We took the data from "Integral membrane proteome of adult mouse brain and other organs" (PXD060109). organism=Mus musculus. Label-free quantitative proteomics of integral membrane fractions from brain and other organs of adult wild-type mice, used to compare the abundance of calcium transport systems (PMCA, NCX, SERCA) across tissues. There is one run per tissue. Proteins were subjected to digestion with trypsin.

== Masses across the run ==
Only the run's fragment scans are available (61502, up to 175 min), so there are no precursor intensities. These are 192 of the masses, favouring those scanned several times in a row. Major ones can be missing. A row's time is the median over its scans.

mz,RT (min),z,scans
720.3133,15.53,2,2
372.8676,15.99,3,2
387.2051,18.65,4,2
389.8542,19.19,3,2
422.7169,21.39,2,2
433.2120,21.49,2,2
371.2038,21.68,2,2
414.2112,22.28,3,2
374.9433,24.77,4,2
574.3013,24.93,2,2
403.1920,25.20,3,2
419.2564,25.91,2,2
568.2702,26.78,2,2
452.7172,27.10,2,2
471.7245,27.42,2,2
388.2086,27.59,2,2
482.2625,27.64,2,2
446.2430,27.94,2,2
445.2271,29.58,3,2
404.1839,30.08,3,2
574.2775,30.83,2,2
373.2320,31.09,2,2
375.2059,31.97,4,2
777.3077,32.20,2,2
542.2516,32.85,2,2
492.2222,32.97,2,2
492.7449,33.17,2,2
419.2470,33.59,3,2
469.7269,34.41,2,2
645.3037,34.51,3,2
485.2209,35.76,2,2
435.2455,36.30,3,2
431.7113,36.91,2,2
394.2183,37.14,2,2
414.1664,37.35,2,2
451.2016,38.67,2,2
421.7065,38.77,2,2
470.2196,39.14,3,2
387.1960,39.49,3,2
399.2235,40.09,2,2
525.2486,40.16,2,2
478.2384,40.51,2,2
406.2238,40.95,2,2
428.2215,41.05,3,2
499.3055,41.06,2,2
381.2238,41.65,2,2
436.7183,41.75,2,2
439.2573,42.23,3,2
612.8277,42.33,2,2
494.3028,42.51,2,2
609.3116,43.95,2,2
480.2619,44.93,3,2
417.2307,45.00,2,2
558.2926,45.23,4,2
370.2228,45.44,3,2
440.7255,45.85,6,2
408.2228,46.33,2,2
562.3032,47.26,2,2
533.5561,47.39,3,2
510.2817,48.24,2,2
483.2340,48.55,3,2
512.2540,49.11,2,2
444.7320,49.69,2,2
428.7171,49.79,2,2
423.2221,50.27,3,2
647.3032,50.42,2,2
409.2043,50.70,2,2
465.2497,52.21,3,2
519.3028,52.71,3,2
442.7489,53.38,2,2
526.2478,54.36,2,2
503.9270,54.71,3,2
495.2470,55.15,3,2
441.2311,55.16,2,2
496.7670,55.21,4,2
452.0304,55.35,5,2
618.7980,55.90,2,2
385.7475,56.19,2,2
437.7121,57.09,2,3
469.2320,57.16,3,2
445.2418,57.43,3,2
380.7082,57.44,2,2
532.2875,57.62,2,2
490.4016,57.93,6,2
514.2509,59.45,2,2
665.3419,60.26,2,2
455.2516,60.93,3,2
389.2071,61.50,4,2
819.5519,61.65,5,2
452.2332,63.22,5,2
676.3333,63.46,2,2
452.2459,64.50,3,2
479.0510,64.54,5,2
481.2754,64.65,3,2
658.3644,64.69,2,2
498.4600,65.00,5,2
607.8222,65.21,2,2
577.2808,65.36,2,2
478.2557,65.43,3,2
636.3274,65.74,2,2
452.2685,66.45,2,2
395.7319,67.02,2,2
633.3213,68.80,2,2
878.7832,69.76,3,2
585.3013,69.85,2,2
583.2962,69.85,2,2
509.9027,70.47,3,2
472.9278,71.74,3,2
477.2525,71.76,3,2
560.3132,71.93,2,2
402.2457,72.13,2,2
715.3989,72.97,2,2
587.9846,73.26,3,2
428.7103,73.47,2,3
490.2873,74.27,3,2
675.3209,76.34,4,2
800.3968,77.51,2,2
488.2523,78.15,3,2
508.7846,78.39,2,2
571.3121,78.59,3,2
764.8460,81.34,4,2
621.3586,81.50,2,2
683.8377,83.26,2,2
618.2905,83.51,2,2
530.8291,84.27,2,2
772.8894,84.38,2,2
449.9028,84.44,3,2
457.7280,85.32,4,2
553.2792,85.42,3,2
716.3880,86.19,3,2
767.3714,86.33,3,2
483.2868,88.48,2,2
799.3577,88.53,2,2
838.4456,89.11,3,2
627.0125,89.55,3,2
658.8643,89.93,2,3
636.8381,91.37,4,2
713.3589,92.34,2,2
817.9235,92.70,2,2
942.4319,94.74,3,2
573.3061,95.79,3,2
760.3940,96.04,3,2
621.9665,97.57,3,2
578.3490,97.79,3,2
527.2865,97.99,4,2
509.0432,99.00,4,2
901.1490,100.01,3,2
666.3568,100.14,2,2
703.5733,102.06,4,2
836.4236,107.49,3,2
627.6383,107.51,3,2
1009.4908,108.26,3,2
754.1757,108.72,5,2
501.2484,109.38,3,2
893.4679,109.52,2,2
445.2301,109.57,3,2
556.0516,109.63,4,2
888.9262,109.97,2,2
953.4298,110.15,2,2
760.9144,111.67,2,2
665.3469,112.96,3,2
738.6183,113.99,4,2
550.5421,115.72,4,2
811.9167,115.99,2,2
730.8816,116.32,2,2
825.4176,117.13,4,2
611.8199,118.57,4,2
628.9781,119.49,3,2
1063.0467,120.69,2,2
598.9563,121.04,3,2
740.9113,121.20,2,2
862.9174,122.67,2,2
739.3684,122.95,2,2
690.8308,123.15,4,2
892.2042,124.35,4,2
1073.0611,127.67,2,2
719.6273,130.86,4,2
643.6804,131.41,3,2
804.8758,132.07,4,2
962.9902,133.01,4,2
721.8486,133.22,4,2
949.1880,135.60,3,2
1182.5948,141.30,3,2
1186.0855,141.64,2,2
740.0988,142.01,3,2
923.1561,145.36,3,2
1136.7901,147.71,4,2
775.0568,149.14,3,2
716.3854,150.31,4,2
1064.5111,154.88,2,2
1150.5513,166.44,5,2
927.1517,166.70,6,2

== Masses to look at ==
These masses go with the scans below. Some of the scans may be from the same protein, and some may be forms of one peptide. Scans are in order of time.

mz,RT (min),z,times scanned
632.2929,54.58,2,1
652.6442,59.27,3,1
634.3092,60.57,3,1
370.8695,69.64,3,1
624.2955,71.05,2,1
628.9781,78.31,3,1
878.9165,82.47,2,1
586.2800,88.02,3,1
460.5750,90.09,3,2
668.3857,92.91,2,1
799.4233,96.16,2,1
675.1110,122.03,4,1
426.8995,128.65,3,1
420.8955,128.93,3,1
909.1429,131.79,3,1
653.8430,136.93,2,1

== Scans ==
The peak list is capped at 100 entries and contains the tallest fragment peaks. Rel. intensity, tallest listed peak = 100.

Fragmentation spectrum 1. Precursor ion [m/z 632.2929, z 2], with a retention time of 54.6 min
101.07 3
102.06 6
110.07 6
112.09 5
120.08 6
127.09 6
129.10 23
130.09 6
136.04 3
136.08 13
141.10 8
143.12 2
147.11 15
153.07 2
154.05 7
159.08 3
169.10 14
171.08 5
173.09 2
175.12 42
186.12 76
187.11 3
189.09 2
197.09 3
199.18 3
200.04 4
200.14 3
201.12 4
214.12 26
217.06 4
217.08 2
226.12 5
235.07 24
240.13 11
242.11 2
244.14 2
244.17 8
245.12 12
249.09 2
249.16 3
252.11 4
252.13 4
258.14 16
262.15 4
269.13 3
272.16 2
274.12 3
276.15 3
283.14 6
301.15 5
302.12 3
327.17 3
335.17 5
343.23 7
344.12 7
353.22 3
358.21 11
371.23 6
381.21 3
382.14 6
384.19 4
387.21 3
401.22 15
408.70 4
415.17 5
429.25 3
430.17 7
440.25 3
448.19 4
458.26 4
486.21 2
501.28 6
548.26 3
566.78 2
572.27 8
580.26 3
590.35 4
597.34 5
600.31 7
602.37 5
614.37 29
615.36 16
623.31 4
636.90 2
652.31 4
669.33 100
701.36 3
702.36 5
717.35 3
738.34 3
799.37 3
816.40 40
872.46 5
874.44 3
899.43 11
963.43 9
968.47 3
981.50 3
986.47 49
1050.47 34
Possible identities:
1. NVSM(ox)FPGNPER (0.99)
From: Solute carrier family 12 member 5 (Slc12a5, Q91V14)
Ion assignments: 102.06 (Imm-E), 112.09 (Imm-R-NH3), 120.08 (Imm-F), 169.10 (VS-H2O internal), 175.12 (y1), 186.12 (a2), 187.11 (VS internal), 197.09 (b2-NH3), 214.12 (b2), 217.06 (SM(ox)-H2O internal), 235.07 (SM(ox) internal), 269.13 (PGN internal), 283.14 (b3-H2O), 301.15 (b3), 335.17 (y6²⁺), 382.14 (SM(ox)F internal), 384.19 (y3-NH3), 401.22 (y3), 408.70 (y7²⁺), 430.17 (b4-H2O), 448.19 (b4), 572.27 (y5), 652.31 (y6-NH3), 669.33 (y6), 799.37 (y7-NH3), 816.40 (y7), 899.43 (y8-CH4SO), 963.43 (y8), 986.47 (y9-CH4SO), 1050.47 (y9)

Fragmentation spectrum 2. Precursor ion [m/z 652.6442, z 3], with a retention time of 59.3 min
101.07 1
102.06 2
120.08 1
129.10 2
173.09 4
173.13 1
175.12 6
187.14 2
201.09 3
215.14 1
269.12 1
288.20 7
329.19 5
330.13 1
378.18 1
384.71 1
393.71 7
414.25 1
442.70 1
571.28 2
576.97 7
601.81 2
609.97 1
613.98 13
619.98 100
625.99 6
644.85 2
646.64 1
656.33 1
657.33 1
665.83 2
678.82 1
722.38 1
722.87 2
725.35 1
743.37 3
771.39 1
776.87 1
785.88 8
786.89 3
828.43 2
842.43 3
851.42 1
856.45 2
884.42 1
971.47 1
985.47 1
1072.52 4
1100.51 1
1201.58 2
Possible identities:
1. EREIQSITDESRGS(ph)IR (0.70)
2. EREIQSITDES(ph)RGSIR (0.30)
From: Solute carrier family 12 member 5 (Slc12a5, Q91V14)
Ion assignments, taking the likeliest candidate: 101.07 (Imm-Q), 102.06 (a1), 175.12 (y1), 187.14 (IT-CO internal), 215.14 (IT internal), 269.12 (b2-NH3), 288.20 (y2), 329.19 (y6-H3PO4²⁺), 378.18 (y6²⁺), 393.71 (y7-H3PO4²⁺), 414.25 (y4-H3PO4), 442.70 (y7²⁺), 601.81 (y11-H3PO4²⁺), 619.98 (prec-H3PO4³⁺), 646.64 (prec-H2O³⁺), 656.33 (b5), 665.83 (y12-H3PO4²⁺), 722.38 (y13-H3PO4²⁺), 722.87 (y13-H3PO4²⁺ M+1), 725.35 (b6-H2O), 743.37 (b6), 785.88 (b14-H3PO4²⁺), 786.89 (y14-H3PO4²⁺), 842.43 (b15-H3PO4²⁺), 856.45 (b7), 1072.52 (b9), 1201.58 (b10)

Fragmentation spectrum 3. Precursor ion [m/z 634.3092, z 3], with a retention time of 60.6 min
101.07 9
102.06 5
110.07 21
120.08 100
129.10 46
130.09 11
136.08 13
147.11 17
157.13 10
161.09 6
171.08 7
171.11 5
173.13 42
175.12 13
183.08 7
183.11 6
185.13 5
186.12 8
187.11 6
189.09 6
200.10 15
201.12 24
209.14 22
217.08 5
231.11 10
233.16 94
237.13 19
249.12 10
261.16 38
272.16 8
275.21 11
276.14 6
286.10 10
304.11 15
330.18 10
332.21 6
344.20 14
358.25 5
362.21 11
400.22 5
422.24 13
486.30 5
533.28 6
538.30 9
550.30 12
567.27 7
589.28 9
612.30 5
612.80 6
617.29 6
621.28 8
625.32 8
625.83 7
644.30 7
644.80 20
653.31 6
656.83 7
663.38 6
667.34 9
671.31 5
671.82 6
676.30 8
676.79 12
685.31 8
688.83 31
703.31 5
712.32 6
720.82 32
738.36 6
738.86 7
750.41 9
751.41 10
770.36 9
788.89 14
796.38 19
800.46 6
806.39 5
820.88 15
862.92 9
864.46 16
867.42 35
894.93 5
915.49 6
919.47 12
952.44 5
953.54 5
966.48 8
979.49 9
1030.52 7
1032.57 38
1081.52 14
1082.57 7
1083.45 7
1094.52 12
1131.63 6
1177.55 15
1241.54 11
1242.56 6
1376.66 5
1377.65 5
Possible identities:
1. IFTVAQM(ox)DDNSIQM(ox)KK (0.99)
From: Solute carrier family 12 member 5 (Slc12a5, Q91V14) (or a close relative)
Ion assignments: 101.07 (Imm-Q), 120.08 (Imm-F), 129.10 (y1-H2O), 130.09 (y1-NH3), 147.11 (y1), 233.16 (a2), 261.16 (b2), 275.21 (y2), 344.20 (b3-H2O), 358.25 (y3-CH4SO), 362.21 (b3), 400.22 (TVAQ internal), 422.24 (y3), 486.30 (y4-CH4SO), 533.28 (y4-NH3), 550.30 (y4), 589.28 (y10-CH4SO²⁺), 621.28 (y10²⁺), 653.31 (y11-CH4SO²⁺), 663.38 (y5), 676.30 (y11-H2O²⁺), 676.79 (y11-NH3²⁺), 685.31 (y11²⁺), 688.83 (y12-CH4SO²⁺), 712.32 (y12-NH3²⁺), 720.82 (y12²⁺), 738.36 (y13-CH4SO²⁺), 738.86 (y13-CH4SO²⁺ M+1), 750.41 (y6), 770.36 (y13²⁺), 788.89 (y14-CH4SO²⁺), 800.46 (y7-CH4SO), 820.88 (y14²⁺), 864.46 (y7), 915.49 (y8-CH4SO), 979.49 (y8), 1030.52 (y9-CH4SO), 1094.52 (y9), 1177.55 (y10-CH4SO), 1241.54 (y10)

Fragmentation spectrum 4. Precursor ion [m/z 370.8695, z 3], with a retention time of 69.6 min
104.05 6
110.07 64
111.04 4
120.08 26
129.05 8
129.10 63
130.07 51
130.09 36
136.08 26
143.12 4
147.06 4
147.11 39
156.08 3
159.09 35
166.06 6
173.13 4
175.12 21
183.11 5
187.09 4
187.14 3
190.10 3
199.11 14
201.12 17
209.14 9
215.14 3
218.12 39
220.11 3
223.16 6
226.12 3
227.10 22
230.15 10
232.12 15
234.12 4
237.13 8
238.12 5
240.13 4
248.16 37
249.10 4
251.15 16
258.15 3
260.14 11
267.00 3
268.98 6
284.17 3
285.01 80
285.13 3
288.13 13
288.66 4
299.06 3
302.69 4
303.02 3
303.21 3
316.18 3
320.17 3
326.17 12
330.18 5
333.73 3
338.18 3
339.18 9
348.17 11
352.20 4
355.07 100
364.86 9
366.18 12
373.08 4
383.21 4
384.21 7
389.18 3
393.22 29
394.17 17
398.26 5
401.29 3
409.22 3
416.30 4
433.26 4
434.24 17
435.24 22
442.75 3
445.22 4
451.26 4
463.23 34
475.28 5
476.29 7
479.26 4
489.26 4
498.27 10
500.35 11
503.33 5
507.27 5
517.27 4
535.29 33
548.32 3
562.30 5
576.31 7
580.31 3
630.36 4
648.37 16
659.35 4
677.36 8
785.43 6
Possible identities:
1. PEVHLTWTK (0.99)
From: Solute carrier family 12 member 5 (Slc12a5, Q91V14)
Ion assignments: 110.07 (Imm-H), 129.10 (y1-H2O), 130.09 (y1-NH3), 147.11 (y1), 159.09 (Imm-W), 199.11 (a2), 227.10 (b2), 230.15 (y2-H2O), 232.12 (b4²⁺), 248.16 (y2), 288.66 (b5²⁺), 326.17 (b3), 330.18 (b6-H2O²⁺), 339.18 (b6²⁺), 348.17 (EVH-H2O internal), 352.20 (HLT internal), 364.86 (prec-H2O³⁺), 366.18 (EVH internal), 384.21 (y6-H2O²⁺), 389.18 (TWT internal), 393.22 (y6²⁺), 434.24 (y3), 435.24 (a4), 442.75 (y7²⁺), 445.22 (b4-H2O), 463.23 (b4), 479.26 (EVHL internal), 498.27 (y8-H2O²⁺), 507.27 (y8²⁺), 517.27 (y4-H2O), 535.29 (y4), 548.32 (a5), 576.31 (b5), 630.36 (y5-H2O), 648.37 (y5), 659.35 (b6-H2O), 677.36 (b6), 785.43 (y6)

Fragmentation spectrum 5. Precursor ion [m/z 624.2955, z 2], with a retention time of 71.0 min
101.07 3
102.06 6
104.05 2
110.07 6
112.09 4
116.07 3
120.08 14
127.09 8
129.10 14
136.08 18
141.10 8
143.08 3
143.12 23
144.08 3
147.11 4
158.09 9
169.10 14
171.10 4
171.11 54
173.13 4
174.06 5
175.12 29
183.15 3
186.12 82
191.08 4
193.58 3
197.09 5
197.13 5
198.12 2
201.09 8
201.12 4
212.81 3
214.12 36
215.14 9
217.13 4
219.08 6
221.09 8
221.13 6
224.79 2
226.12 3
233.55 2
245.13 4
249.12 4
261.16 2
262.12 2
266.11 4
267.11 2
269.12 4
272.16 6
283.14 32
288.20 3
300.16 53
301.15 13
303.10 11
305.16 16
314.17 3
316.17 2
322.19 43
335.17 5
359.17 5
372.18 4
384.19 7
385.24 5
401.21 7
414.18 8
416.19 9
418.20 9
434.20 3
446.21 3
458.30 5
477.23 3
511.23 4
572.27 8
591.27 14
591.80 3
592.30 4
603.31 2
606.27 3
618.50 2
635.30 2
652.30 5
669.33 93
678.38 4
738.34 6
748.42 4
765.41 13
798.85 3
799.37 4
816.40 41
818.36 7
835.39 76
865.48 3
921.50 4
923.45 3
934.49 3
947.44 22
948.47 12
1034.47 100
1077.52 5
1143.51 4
Compared with scan 1, this peptide measures about 15.99 Da lighter. Shared peaks include that scan's b2, b3, y1, y3, y6, y6²⁺ and y7. Shifted by that mass: that scan's y8 to 947.44, y9 to 1034.47.
Possible identities:
1. NVSMFPGNPER (0.99)
From: Solute carrier family 12 member 5 (Slc12a5, Q91V14)
Ion assignments: 102.06 (Imm-E), 104.05 (Imm-M), 112.09 (Imm-R-NH3), 120.08 (Imm-F), 158.09 (y1-NH3), 175.12 (y1), 186.12 (a2), 191.08 (SM-CO internal), 197.09 (b2-NH3), 214.12 (b2), 217.13 (FP-CO internal), 219.08 (SM internal), 245.13 (FP internal), 269.12 (PGN internal), 283.14 (b3-H2O), 301.15 (b3), 335.17 (y6²⁺), 384.19 (y3-NH3), 401.21 (y3), 414.18 (b4-H2O), 416.19 (FPGN internal), 652.30 (y6-NH3), 669.33 (y6), 799.37 (y7-NH3), 816.40 (y7), 947.44 (y8), 1034.47 (y9)

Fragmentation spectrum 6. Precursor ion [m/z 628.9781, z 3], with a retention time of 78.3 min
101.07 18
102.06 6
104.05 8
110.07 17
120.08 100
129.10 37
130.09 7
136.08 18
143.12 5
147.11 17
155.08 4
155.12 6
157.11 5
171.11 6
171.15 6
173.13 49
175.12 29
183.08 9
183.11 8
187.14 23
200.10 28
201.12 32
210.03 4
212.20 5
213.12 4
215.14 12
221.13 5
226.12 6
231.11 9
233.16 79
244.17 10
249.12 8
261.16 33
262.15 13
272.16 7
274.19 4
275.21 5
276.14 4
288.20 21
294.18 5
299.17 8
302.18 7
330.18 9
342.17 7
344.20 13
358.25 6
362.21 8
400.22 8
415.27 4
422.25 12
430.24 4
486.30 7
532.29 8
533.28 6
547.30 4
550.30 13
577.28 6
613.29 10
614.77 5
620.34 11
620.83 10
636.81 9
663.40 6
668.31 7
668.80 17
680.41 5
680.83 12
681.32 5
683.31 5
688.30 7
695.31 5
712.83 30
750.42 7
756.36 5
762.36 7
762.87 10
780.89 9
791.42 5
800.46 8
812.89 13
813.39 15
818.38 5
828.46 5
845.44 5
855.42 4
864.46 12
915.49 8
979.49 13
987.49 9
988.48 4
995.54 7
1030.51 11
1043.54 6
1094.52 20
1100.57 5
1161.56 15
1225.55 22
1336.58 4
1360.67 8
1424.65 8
Relative to scan 3, the neutral mass is about 15.99 Da lighter. The peaks in common include scan 3's y2, y3, y4, y5, y6, y7, y8 and y9. Moved by the same mass, divided by the ion's charge: scan 3's y10 to 1225.55, y10²⁺ to 613.29, y12²⁺ to 712.83, y13²⁺ to 762.36, y14²⁺ to 812.89.
Possible identities:
1. IFTVAQMDDNSIQM(ox)KK (0.99)
From: Solute carrier family 12 member 5 (Slc12a5, Q91V14) (or a close relative)
Ion assignments: 101.07 (Imm-Q), 104.05 (Imm-M), 120.08 (Imm-F), 129.10 (y1-H2O), 130.09 (y1-NH3), 143.12 (VA-CO internal), 147.11 (y1), 171.11 (VA internal), 173.13 (TV-CO internal), 183.11 (TV-H2O internal), 200.10 (AQ internal), 201.12 (TV internal), 221.13 (FT-CO internal), 231.11 (FT-H2O internal), 233.16 (a2), 249.12 (FT internal), 261.16 (b2), 272.16 (TVA internal), 275.21 (y2), 276.14 (M(ox)K internal), 299.17 (VAQ internal), 344.20 (b3-H2O), 358.25 (y3-CH4SO), 362.21 (b3), 400.22 (TVAQ internal), 422.25 (y3), 486.30 (y4-CH4SO), 532.29 (y4-H2O), 533.28 (y4-NH3), 550.30 (y4), 613.29 (y10²⁺), 663.40 (y5), 668.31 (y11-H2O²⁺), 668.80 (y11-NH3²⁺), 680.83 (y12-CH4SO²⁺), 712.83 (y12²⁺), 750.42 (y6), 762.36 (y13²⁺), 762.87 (y13²⁺ M+1), 780.89 (y14-CH4SO²⁺), 791.42 (b7), 800.46 (y7-CH4SO), 812.89 (y14²⁺), 813.39 (y14²⁺ M+1), 864.46 (y7), 915.49 (y8-CH4SO), 979.49 (y8), 1094.52 (y9), 1161.56 (y10-CH4SO), 1225.55 (y10), 1336.58 (y11-NH3), 1424.65 (y12)

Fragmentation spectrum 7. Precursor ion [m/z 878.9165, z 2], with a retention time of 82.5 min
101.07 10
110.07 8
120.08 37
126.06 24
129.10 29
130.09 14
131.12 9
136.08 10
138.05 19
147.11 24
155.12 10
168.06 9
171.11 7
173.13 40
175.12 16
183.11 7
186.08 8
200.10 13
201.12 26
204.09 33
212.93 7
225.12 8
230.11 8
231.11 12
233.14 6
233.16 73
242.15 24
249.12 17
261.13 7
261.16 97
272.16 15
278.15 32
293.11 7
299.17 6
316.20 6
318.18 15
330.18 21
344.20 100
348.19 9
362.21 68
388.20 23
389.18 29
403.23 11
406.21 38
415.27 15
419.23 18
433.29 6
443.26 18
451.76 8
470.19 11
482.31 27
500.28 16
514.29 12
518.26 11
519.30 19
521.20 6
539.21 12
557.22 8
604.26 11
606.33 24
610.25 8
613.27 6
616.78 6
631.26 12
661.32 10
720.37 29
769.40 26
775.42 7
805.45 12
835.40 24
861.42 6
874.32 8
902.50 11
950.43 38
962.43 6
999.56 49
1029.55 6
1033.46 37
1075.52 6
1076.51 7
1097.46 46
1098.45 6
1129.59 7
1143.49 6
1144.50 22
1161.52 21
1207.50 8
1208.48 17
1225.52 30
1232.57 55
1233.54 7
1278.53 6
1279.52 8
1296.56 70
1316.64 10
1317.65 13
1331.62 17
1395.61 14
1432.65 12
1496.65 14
Relative to scan 6, this peptide measures about 128.09 Da lighter. Shared peaks include scan 6's b2, b3 and y1. Moved by the same mass: scan 6's y10 to 1097.46 (y9 here), y12 to 1296.56 (y11 here).
Possible identities:
1. IFTVAQM(ox)DDNSIQMK (0.99)
From: Solute carrier family 12 member 5 (Slc12a5, Q91V14) (or a close relative)
Ion assignments: 101.07 (Imm-Q), 120.08 (Imm-F), 129.10 (y1-H2O), 130.09 (y1-NH3), 147.11 (y1), 171.11 (VA internal), 173.13 (TV-CO internal), 183.11 (TV-H2O internal), 200.10 (AQ internal), 201.12 (TV internal), 231.11 (FT-H2O internal), 233.16 (a2), 242.15 (IQ internal), 249.12 (FT internal), 261.13 (y2-NH3), 261.16 (b2), 272.16 (TVA internal), 278.15 (y2), 299.17 (VAQ internal), 330.18 (FTV-H2O internal), 344.20 (b3-H2O), 348.19 (FTV internal), 362.21 (b3), 388.20 (y3-H2O), 389.18 (y3-NH3), 406.21 (y3), 419.23 (FTVA internal), 443.26 (b4-H2O), 519.30 (y4), 604.26 (y10-H2O²⁺), 606.33 (y5), 613.27 (y10²⁺), 720.37 (y6), 835.40 (y7), 950.43 (y8), 1033.46 (y9-CH4SO), 1097.46 (y9), 1161.52 (y10-CH4SO), 1207.50 (y10-H2O), 1208.48 (y10-NH3), 1225.52 (y10), 1232.57 (y11-CH4SO), 1279.52 (y11-NH3), 1296.56 (y11), 1331.62 (y12-CH4SO)

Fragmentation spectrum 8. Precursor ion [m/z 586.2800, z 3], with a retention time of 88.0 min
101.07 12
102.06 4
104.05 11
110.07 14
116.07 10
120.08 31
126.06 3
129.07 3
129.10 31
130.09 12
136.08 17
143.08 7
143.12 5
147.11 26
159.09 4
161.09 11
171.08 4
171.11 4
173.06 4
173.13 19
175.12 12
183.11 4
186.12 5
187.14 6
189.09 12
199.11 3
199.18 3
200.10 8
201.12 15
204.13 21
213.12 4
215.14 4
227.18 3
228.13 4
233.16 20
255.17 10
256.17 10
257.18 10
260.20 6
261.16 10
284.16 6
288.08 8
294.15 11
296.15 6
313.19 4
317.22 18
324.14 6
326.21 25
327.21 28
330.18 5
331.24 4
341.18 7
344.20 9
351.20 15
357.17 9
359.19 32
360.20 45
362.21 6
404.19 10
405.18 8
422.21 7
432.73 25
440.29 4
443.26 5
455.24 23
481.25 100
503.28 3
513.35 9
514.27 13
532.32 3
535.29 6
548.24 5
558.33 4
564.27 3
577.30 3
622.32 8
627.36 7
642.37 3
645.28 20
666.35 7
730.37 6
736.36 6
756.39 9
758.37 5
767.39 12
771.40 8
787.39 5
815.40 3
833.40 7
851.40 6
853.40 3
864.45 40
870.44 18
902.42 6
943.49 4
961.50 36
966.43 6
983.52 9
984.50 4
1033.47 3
The same neutral mass as scan 7, at another charge, but 6 min later. A modification may sit on another residue here, which would move the fragments between the two sites. Recurring here: scan 7's b2, b3 and y1.
Possible identities:
1. IFTVAQMDDNSIQM(ox)K (0.99)
From: Solute carrier family 12 member 5 (Slc12a5, Q91V14) (or a close relative)
Ion assignments: 101.07 (Imm-Q), 104.05 (Imm-M), 120.08 (Imm-F), 129.10 (y1-H2O), 130.09 (y1-NH3), 147.11 (y1), 233.16 (a2), 261.16 (b2), 294.15 (y2), 344.20 (b3-H2O), 362.21 (b3), 404.19 (y3-H2O), 405.18 (y3-NH3), 422.21 (y3), 443.26 (b4-H2O), 532.32 (b5), 535.29 (y4), 558.33 (y5-CH4SO), 622.32 (y5), 642.37 (b6-H2O), 736.36 (y6), 787.39 (y7-CH4SO), 851.40 (y7), 902.42 (y8-CH4SO), 966.43 (y8)

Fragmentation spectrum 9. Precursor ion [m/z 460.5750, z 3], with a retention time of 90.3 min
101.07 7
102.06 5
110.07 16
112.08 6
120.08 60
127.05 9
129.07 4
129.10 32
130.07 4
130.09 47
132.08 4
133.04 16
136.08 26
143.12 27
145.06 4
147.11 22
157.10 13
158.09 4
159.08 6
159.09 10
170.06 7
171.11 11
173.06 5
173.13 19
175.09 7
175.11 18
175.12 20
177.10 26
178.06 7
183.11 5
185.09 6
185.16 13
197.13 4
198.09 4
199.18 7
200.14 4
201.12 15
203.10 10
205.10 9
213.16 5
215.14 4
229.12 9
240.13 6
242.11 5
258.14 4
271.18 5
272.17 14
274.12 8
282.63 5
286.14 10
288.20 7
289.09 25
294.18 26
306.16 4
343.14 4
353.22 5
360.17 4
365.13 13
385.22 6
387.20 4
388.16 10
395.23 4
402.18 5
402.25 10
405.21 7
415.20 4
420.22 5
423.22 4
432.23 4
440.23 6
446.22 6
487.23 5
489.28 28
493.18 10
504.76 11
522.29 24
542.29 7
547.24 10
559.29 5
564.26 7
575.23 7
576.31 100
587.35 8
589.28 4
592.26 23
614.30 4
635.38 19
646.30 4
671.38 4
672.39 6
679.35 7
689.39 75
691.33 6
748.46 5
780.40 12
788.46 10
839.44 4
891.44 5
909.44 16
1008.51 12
Possible identities:
1. GFC(cam)QVVISSNLR (0.99)
From: Solute carrier family 12 member 5 (Slc12a5, Q91V14)
Ion assignments: 101.07 (Imm-Q), 120.08 (Imm-F), 133.04 (Imm-C(cam)), 158.09 (y1-NH3), 175.12 (y1), 177.10 (a2), 205.10 (b2), 271.18 (y2-NH3), 288.20 (y2), 365.13 (b3), 385.22 (y3-NH3), 388.16 (C(cam)QV internal), 402.25 (y3), 489.28 (y4), 493.18 (b4), 559.29 (y5-NH3), 564.26 (a5), 575.23 (b5-NH3), 576.31 (y5), 592.26 (b5), 671.38 (y6-H2O), 689.39 (y6), 691.33 (b6), 788.46 (y7), 891.44 (b8)

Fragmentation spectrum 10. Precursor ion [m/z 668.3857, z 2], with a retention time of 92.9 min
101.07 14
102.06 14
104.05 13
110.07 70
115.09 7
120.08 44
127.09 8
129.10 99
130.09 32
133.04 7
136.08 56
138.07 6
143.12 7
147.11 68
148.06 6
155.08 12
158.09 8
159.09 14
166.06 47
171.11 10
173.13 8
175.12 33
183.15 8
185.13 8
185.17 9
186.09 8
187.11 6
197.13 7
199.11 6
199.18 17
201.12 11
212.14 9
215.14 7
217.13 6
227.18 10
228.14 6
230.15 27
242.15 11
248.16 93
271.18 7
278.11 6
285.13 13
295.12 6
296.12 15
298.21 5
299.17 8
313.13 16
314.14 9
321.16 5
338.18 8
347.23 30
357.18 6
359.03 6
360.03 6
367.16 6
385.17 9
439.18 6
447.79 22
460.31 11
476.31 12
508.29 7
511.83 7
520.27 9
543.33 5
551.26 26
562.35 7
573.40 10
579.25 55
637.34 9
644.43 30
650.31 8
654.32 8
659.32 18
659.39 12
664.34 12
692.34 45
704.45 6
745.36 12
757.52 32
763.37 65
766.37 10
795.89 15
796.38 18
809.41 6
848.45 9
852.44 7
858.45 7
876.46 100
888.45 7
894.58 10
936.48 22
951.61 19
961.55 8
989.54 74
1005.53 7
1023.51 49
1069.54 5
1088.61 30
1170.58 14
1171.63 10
Possible identities:
1. ET(-h2o)TAGHLALLVTK (0.50)
2. E(-h2o)TTAGHLALLVTK (0.30)
3. ETT(-h2o)AGHLALLVTK (0.10)
From: Solute carrier family 12 member 5 (Slc12a5, Q91V14)
Ion assignments, taking the likeliest candidate: 102.06 (a1), 110.07 (Imm-H), 129.10 (y1-H2O), 130.09 (y1-NH3), 147.11 (y1), 173.13 (VT-CO internal), 185.13 (LA internal), 199.18 (LL-CO internal), 201.12 (VT internal), 227.18 (LL internal), 230.15 (y2-H2O), 248.16 (y2), 296.12 (b3-H2O), 298.21 (LAL internal), 314.14 (b3), 347.23 (y3), 357.18 (a4), 367.16 (b4-H2O), 385.17 (b4), 447.79 (y8²⁺), 460.31 (y4), 476.31 (y9²⁺), 511.83 (y10²⁺), 551.26 (a6), 562.35 (y11²⁺), 573.40 (y5), 579.25 (b6), 644.43 (y6), 659.39 (prec-H2O²⁺), 664.34 (a7), 692.34 (b7), 745.36 (b8-H2O), 757.52 (y7), 763.37 (b8), 858.45 (b9-H2O), 876.46 (b9), 894.58 (y8), 951.61 (y9), 961.55 (a10), 989.54 (b10), 1088.61 (b11), 1171.63 (b12-H2O)

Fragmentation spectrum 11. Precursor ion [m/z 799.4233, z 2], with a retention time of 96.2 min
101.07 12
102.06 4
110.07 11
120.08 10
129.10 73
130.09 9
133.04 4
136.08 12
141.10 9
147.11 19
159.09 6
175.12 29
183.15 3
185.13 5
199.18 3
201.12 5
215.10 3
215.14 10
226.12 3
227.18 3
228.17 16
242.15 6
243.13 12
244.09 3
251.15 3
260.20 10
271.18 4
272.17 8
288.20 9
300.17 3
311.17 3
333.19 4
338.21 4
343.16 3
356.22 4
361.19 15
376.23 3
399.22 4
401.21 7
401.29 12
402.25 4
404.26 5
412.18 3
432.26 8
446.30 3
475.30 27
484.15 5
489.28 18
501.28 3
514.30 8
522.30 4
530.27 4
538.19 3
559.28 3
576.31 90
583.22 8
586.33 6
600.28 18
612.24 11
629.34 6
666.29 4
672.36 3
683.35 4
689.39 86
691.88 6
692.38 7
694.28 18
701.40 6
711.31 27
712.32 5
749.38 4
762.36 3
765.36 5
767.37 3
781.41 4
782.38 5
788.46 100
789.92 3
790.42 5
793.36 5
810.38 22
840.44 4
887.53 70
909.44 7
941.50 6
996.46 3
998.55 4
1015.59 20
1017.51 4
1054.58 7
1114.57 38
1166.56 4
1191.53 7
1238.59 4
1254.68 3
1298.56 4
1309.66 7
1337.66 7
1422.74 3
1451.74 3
Compared with scan 9, this peptide measures about 218.13 Da heavier. Recurring here: that scan's y1, y2, y3, y4, y5, y6 and y7. Moved by the same mass: that scan's b4 to 711.31 (b6 here), b5 to 810.38 (b7 here), b6 to 909.44 (b8 here).
Possible identities:
1. VKGFC(triox)QVVISSNLR (0.70)
2. KVGFC(triox)QVVISSNLR (0.20)
From: Solute carrier family 12 member 5 (Slc12a5, Q91V14), if the peptide is right
Ion assignments, taking the likeliest candidate: 101.07 (Imm-Q), 120.08 (Imm-F), 175.12 (y1), 201.12 (IS internal), 228.17 (b2), 271.18 (y2-NH3), 288.20 (y2), 333.19 (KGF internal), 402.25 (y3), 404.26 (a4), 432.26 (b4), 484.15 (GFC(triox)Q internal), 489.28 (y4), 559.28 (y5-NH3), 576.31 (y5), 689.39 (y6), 694.28 (b6-NH3), 711.31 (b6), 782.38 (a7), 788.46 (y7), 790.42 (prec-H2O²⁺), 793.36 (b7-NH3), 810.38 (b7), 887.53 (y8), 909.44 (b8), 1015.59 (y9)

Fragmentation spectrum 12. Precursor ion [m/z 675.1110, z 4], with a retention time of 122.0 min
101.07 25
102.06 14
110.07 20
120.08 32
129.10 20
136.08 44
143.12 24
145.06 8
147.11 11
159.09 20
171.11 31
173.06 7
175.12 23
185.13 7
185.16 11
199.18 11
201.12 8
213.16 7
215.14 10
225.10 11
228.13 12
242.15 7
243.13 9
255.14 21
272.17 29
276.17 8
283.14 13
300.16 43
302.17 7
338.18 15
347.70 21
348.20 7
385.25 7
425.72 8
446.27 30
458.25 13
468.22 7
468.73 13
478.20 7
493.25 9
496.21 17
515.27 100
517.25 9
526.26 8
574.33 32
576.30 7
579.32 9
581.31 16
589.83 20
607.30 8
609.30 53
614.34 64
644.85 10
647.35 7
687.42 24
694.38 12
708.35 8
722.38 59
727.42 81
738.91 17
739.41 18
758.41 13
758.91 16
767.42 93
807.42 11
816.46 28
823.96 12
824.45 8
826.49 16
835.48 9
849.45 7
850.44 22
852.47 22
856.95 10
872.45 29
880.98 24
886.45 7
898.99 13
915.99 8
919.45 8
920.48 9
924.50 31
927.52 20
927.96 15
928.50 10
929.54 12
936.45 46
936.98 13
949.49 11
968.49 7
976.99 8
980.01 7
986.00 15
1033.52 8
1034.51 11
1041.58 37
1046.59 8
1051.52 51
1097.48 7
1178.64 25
Possible identities:
1. DGVSHLIQSGGLGGLQHNTVLVGWPR (0.99)
From: Solute carrier family 12 member 5 (Slc12a5, Q91V14)
Ion assignments: 101.07 (Imm-Q), 110.07 (Imm-H), 145.06 (a2), 159.09 (Imm-W), 173.06 (b2), 175.12 (y1), 185.16 (VL-CO internal), 201.12 (TV internal), 213.16 (VL internal), 225.10 (SH internal), 242.15 (IQ internal), 255.14 (y2-NH3), 272.17 (y2), 338.18 (SHL internal), 425.72 (b8²⁺), 458.25 (y3), 468.22 (a5), 478.20 (b5-H2O), 493.25 (LQHN internal), 496.21 (b5), 515.27 (y4), 517.25 (b11-H2O²⁺), 526.26 (b11²⁺), 581.31 (y10-NH3²⁺), 589.83 (y10²⁺), 609.30 (b6), 614.34 (y5), 644.85 (y11-H2O²⁺), 722.38 (b7), 727.42 (y6), 738.91 (y13²⁺), 739.41 (y13²⁺ M+1), 758.41 (y14-H2O²⁺), 758.91 (y14-NH3²⁺), 767.42 (y14²⁺), 823.96 (y15²⁺), 826.49 (y7), 850.44 (b8), 852.47 (y16²⁺), 880.98 (y17²⁺), 915.99 (y18-NH3²⁺), 919.45 (b9-H2O), 924.50 (y18²⁺), 927.96 (b19-NH3²⁺), 976.99 (b20-H2O²⁺), 980.01 (y19-NH3²⁺), 986.00 (b20²⁺), 1033.52 (b11-H2O), 1041.58 (y9), 1051.52 (b11), 1178.64 (y10)
Apparently also in the isolation window: AVGFVSEDEYLEIQGITR (3+), giving 171.11 (b2), 228.13 (b3), 276.17 (y2), 446.27 (y4), 574.33 (y5), 687.42 (y6), 816.46 (y7), 929.54 (y8), 1097.48 (b10)

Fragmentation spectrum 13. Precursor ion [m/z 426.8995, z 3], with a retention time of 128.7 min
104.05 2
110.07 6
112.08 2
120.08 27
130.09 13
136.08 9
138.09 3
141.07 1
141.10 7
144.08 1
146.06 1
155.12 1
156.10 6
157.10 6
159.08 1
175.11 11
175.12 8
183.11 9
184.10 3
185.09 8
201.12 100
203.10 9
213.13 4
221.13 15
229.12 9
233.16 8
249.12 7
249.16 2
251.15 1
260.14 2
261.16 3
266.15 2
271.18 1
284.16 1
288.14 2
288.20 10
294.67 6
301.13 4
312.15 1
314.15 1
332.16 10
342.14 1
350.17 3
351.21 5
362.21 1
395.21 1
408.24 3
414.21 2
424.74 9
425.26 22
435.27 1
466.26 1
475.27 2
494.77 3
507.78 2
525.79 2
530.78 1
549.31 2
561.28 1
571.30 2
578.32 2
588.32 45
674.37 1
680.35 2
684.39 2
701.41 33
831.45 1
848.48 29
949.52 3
Possible identities:
1. DLTTFLYHLR (0.99)
From: Solute carrier family 12 member 5 (Slc12a5, Q91V14)
Ion assignments: 110.07 (Imm-H), 120.08 (Imm-F), 136.08 (Imm-Y), 175.11 (TT-CO internal), 175.12 (y1), 185.09 (TT-H2O internal), 201.12 (a2), 203.10 (TT internal), 213.13 (y3²⁺), 221.13 (TF-CO internal), 229.12 (b2), 233.16 (FL-CO internal), 249.12 (TF internal), 251.15 (HL internal), 261.16 (FL internal), 271.18 (y2-NH3), 288.20 (y2), 294.67 (y4²⁺), 301.13 (YH internal), 312.15 (b3-H2O), 332.16 (TTF-H2O internal), 350.17 (TTF internal), 351.21 (y5²⁺), 362.21 (TFL internal), 408.24 (y3-NH3), 414.21 (LYH internal), 424.74 (y6²⁺), 425.26 (y3), 466.26 (y7-H2O²⁺), 475.27 (y7²⁺), 525.79 (y8²⁺), 561.28 (FLYH internal), 571.30 (y4-NH3), 588.32 (y4), 684.39 (y5-NH3), 701.41 (y5), 831.45 (y6-NH3), 848.48 (y6), 949.52 (y7)

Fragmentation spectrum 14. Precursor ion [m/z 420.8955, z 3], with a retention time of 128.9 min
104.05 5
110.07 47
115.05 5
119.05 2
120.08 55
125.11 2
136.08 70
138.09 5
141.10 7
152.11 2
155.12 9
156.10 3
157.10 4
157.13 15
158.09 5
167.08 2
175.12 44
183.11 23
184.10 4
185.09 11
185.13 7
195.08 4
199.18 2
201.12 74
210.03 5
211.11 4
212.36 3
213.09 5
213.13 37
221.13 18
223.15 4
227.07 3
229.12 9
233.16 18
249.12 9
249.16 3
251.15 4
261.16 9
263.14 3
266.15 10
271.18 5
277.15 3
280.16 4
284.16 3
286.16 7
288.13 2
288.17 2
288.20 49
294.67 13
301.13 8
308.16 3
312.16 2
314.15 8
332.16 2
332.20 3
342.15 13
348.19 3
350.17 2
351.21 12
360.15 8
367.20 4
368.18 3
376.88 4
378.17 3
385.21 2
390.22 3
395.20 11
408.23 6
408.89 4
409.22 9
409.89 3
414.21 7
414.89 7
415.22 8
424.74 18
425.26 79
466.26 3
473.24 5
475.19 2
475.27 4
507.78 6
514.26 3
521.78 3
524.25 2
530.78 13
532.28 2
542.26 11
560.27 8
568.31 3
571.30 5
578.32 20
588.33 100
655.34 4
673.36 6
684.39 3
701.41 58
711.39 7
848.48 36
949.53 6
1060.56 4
Relative to scan 13, the neutral mass is about 18.01 Da lighter. Shared peaks include scan 13's y4, y4²⁺, y5, y5²⁺, y6, y6²⁺, y7 and y7²⁺.
Possible identities:
1. DLT(-h2o)TFLYHLR (0.70)
2. D(-h2o)LTTFLYHLR (0.15)
From: Solute carrier family 12 member 5 (Slc12a5, Q91V14)
Ion assignments, taking the likeliest candidate: 110.07 (Imm-H), 120.08 (Imm-F), 136.08 (Imm-Y), 157.10 (T(-h2o)T-CO internal), 158.09 (y1-NH3), 167.08 (T(-h2o)T-H2O internal), 175.12 (y1), 185.09 (T(-h2o)T internal), 201.12 (a2), 211.11 (b2-H2O), 213.13 (y3²⁺), 221.13 (TF-CO internal), 223.15 (HL-CO internal), 229.12 (b2), 233.16 (FL-CO internal), 249.12 (TF internal), 251.15 (HL internal), 261.16 (FL internal), 271.18 (y2-NH3), 284.16 (a3), 286.16 (y4-NH3²⁺), 288.20 (y2), 294.67 (y4²⁺), 301.13 (YH internal), 312.16 (b3), 314.15 (T(-h2o)TF-H2O internal), 332.16 (T(-h2o)TF internal), 351.21 (y5²⁺), 408.23 (y3-NH3), 414.21 (LYH internal), 414.89 (prec-H2O³⁺), 415.22 (prec-NH3³⁺), 424.74 (y6²⁺), 425.26 (y3), 466.26 (y7-H2O²⁺), 475.27 (y7²⁺), 507.78 (y8-H2O²⁺), 532.28 (a5), 542.26 (b5-H2O), 560.27 (b5), 571.30 (y4-NH3), 588.33 (y4), 655.34 (b6-H2O), 673.36 (b6), 684.39 (y5-NH3), 701.41 (y5), 848.48 (y6), 949.53 (y7)

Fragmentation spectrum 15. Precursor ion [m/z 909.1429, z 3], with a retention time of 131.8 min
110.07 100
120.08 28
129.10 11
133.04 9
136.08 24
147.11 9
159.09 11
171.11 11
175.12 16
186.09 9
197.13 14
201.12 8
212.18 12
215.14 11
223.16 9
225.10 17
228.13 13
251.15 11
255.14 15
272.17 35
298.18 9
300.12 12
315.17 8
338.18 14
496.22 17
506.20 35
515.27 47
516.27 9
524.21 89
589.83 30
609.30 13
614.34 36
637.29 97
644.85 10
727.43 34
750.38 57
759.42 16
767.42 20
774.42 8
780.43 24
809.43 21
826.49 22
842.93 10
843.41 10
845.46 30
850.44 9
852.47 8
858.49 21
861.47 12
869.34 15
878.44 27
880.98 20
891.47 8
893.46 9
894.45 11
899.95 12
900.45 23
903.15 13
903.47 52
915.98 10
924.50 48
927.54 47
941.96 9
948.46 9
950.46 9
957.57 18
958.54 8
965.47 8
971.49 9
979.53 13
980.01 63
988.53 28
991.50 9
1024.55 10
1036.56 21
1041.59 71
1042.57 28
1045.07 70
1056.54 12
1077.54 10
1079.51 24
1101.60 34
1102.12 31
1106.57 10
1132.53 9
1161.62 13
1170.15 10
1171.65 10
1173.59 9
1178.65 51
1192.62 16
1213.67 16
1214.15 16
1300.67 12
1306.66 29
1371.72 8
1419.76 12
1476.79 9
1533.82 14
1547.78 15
Relative to scan 12, the neutral mass is about 27.99 Da heavier. Shared peaks include that scan's y7, y9, y10, y10²⁺, y14²⁺, y16²⁺, y17²⁺ and y18²⁺. Moved by the same mass: scan 12's b5 to 524.21, b6 to 637.29, b7 to 750.38, b8 to 878.44, b11 to 1079.51.
Possible identities:
1. (fo)-DGVSHLIQSGGLGGLQHNTVLVGWPR (0.80)
From: Solute carrier family 12 member 5 (Slc12a5, Q91V14), if the peptide is right
Ion assignments: 110.07 (Imm-H), 159.09 (Imm-W), 171.11 (GL internal), 175.12 (y1), 201.12 (TV internal), 223.16 (HL-CO internal), 225.10 (SH internal), 228.13 (GGL internal), 251.15 (HL internal), 255.14 (y2-NH3), 272.17 (y2), 300.12 (b3), 315.17 (NTV internal), 338.18 (SHL internal), 496.22 (a5), 506.20 (b5-H2O), 515.27 (y4), 524.21 (b5), 589.83 (y10²⁺), 609.30 (a6), 614.34 (y5), 637.29 (b6), 644.85 (y11-H2O²⁺), 727.43 (y6), 750.38 (b7), 767.42 (y14²⁺), 826.49 (y7), 842.93 (b17²⁺), 850.44 (a8), 852.47 (y16²⁺), 861.47 (y25³⁺), 878.44 (b8), 880.98 (y17²⁺), 899.95 (b18²⁺), 900.45 (b18²⁺ M+1), 903.15 (prec-H2O³⁺), 903.47 (prec-NH3³⁺), 915.98 (y18-NH3²⁺), 924.50 (y18²⁺), 927.54 (y8), 941.96 (b19-NH3²⁺), 948.46 (b9-NH3), 950.46 (b19²⁺), 965.47 (b9), 979.53 (y19-H2O²⁺), 980.01 (y19-NH3²⁺), 988.53 (y19²⁺), 991.50 (b20-NH3²⁺), 1024.55 (y9-NH3), 1036.56 (y20-NH3²⁺), 1041.59 (y9), 1045.07 (y20²⁺), 1056.54 (b21²⁺), 1079.51 (b11), 1101.60 (y21²⁺), 1161.62 (y10-NH3), 1170.15 (y22²⁺), 1178.65 (y10), 1192.62 (b12), 1213.67 (y23²⁺), 1306.66 (b14), 1419.76 (y12), 1476.79 (y13), 1533.82 (y14), 1547.78 (b16)

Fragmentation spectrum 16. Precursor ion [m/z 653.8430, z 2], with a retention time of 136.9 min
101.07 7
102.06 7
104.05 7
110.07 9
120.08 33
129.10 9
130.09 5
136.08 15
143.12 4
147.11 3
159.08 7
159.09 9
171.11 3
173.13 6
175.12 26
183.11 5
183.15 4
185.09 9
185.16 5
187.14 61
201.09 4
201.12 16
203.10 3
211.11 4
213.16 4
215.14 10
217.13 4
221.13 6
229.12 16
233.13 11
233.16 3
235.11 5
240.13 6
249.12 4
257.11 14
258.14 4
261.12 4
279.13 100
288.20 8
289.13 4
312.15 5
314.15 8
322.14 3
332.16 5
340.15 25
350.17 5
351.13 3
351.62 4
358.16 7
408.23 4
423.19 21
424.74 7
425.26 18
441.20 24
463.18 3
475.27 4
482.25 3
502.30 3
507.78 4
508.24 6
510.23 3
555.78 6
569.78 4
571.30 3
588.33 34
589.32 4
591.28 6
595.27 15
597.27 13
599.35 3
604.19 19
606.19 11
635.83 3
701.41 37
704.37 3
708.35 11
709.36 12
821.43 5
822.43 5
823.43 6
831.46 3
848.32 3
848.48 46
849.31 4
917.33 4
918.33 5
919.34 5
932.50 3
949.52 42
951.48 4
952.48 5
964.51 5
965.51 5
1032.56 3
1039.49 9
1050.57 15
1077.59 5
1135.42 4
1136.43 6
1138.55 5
Compared with scan 13, the neutral mass is about 27.99 Da heavier. Recurring here: that scan's y2, y3, y4, y5, y6, y6²⁺, y7 and y7²⁺. Shifted by that mass: scan 13's b2 to 257.11.
Possible identities:
1. (fo)-DLTTFLYHLR (0.85)
From: Solute carrier family 12 member 5 (Slc12a5, Q91V14)
Ion assignments: 110.07 (Imm-H), 120.08 (Imm-F), 136.08 (Imm-Y), 175.12 (y1), 229.12 (a2), 257.11 (b2), 288.20 (y2), 332.16 (TTF-H2O internal), 340.15 (b3-H2O), 350.17 (TTF internal), 358.16 (b3), 408.23 (y3-NH3), 424.74 (y6²⁺), 425.26 (y3), 441.20 (b4-H2O), 475.27 (y7²⁺), 571.30 (y4-NH3), 588.33 (y4), 701.41 (y5), 848.48 (y6), 932.50 (y7-NH3), 949.52 (y7), 1032.56 (y8-H2O), 1050.57 (y8)

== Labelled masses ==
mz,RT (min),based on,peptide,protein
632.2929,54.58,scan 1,NVSM(ox)FPGNPER,Slc12a5
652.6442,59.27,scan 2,EREIQSITDESRGS(ph)IR (site uncertain),Slc12a5
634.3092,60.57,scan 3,IFTVAQM(ox)DDNSIQM(ox)KK,Slc12a5 (or a close relative)
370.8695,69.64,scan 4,PEVHLTWTK,Slc12a5
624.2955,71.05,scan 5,NVSMFPGNPER,Slc12a5
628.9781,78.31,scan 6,IFTVAQMDDNSIQM(ox)KK,Slc12a5 (or a close relative)
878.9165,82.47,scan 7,IFTVAQM(ox)DDNSIQMK,Slc12a5 (or a close relative)
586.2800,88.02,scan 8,IFTVAQMDDNSIQM(ox)K,Slc12a5 (or a close relative)
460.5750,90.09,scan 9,GFC(cam)QVVISSNLR,Slc12a5
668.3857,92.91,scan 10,ET(-h2o)TAGHLALLVTK (site uncertain),Slc12a5
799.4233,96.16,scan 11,VKGFC(triox)QVVISSNLR (uncertain),"Slc12a5, if the peptide is right"
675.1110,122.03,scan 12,DGVSHLIQSGGLGGLQHNTVLVGWPR,Slc12a5
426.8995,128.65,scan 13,DLTTFLYHLR,Slc12a5
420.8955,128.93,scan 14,DLT(-h2o)TFLYHLR (site uncertain),Slc12a5
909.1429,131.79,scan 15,(fo)-DGVSHLIQSGGLGGLQHNTVLVGWPR (uncertain),"Slc12a5, if the peptide is right"
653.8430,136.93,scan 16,(fo)-DLTTFLYHLR,Slc12a5

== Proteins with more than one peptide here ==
- Scans 1, 2, 3, 4, 5, 6, 7, 8, 9, 10, 12, 13, 14 and 16: 9 peptides of Solute carrier family 12 member 5 (Slc12a5, Q91V14). These scans cover residues 763-800, 820-843, 881-906, 950-965 and 1024-1032 of its 1138 residues. 2 of the peptides could also come from a close relative. Scans 11 and 15 may belong here too.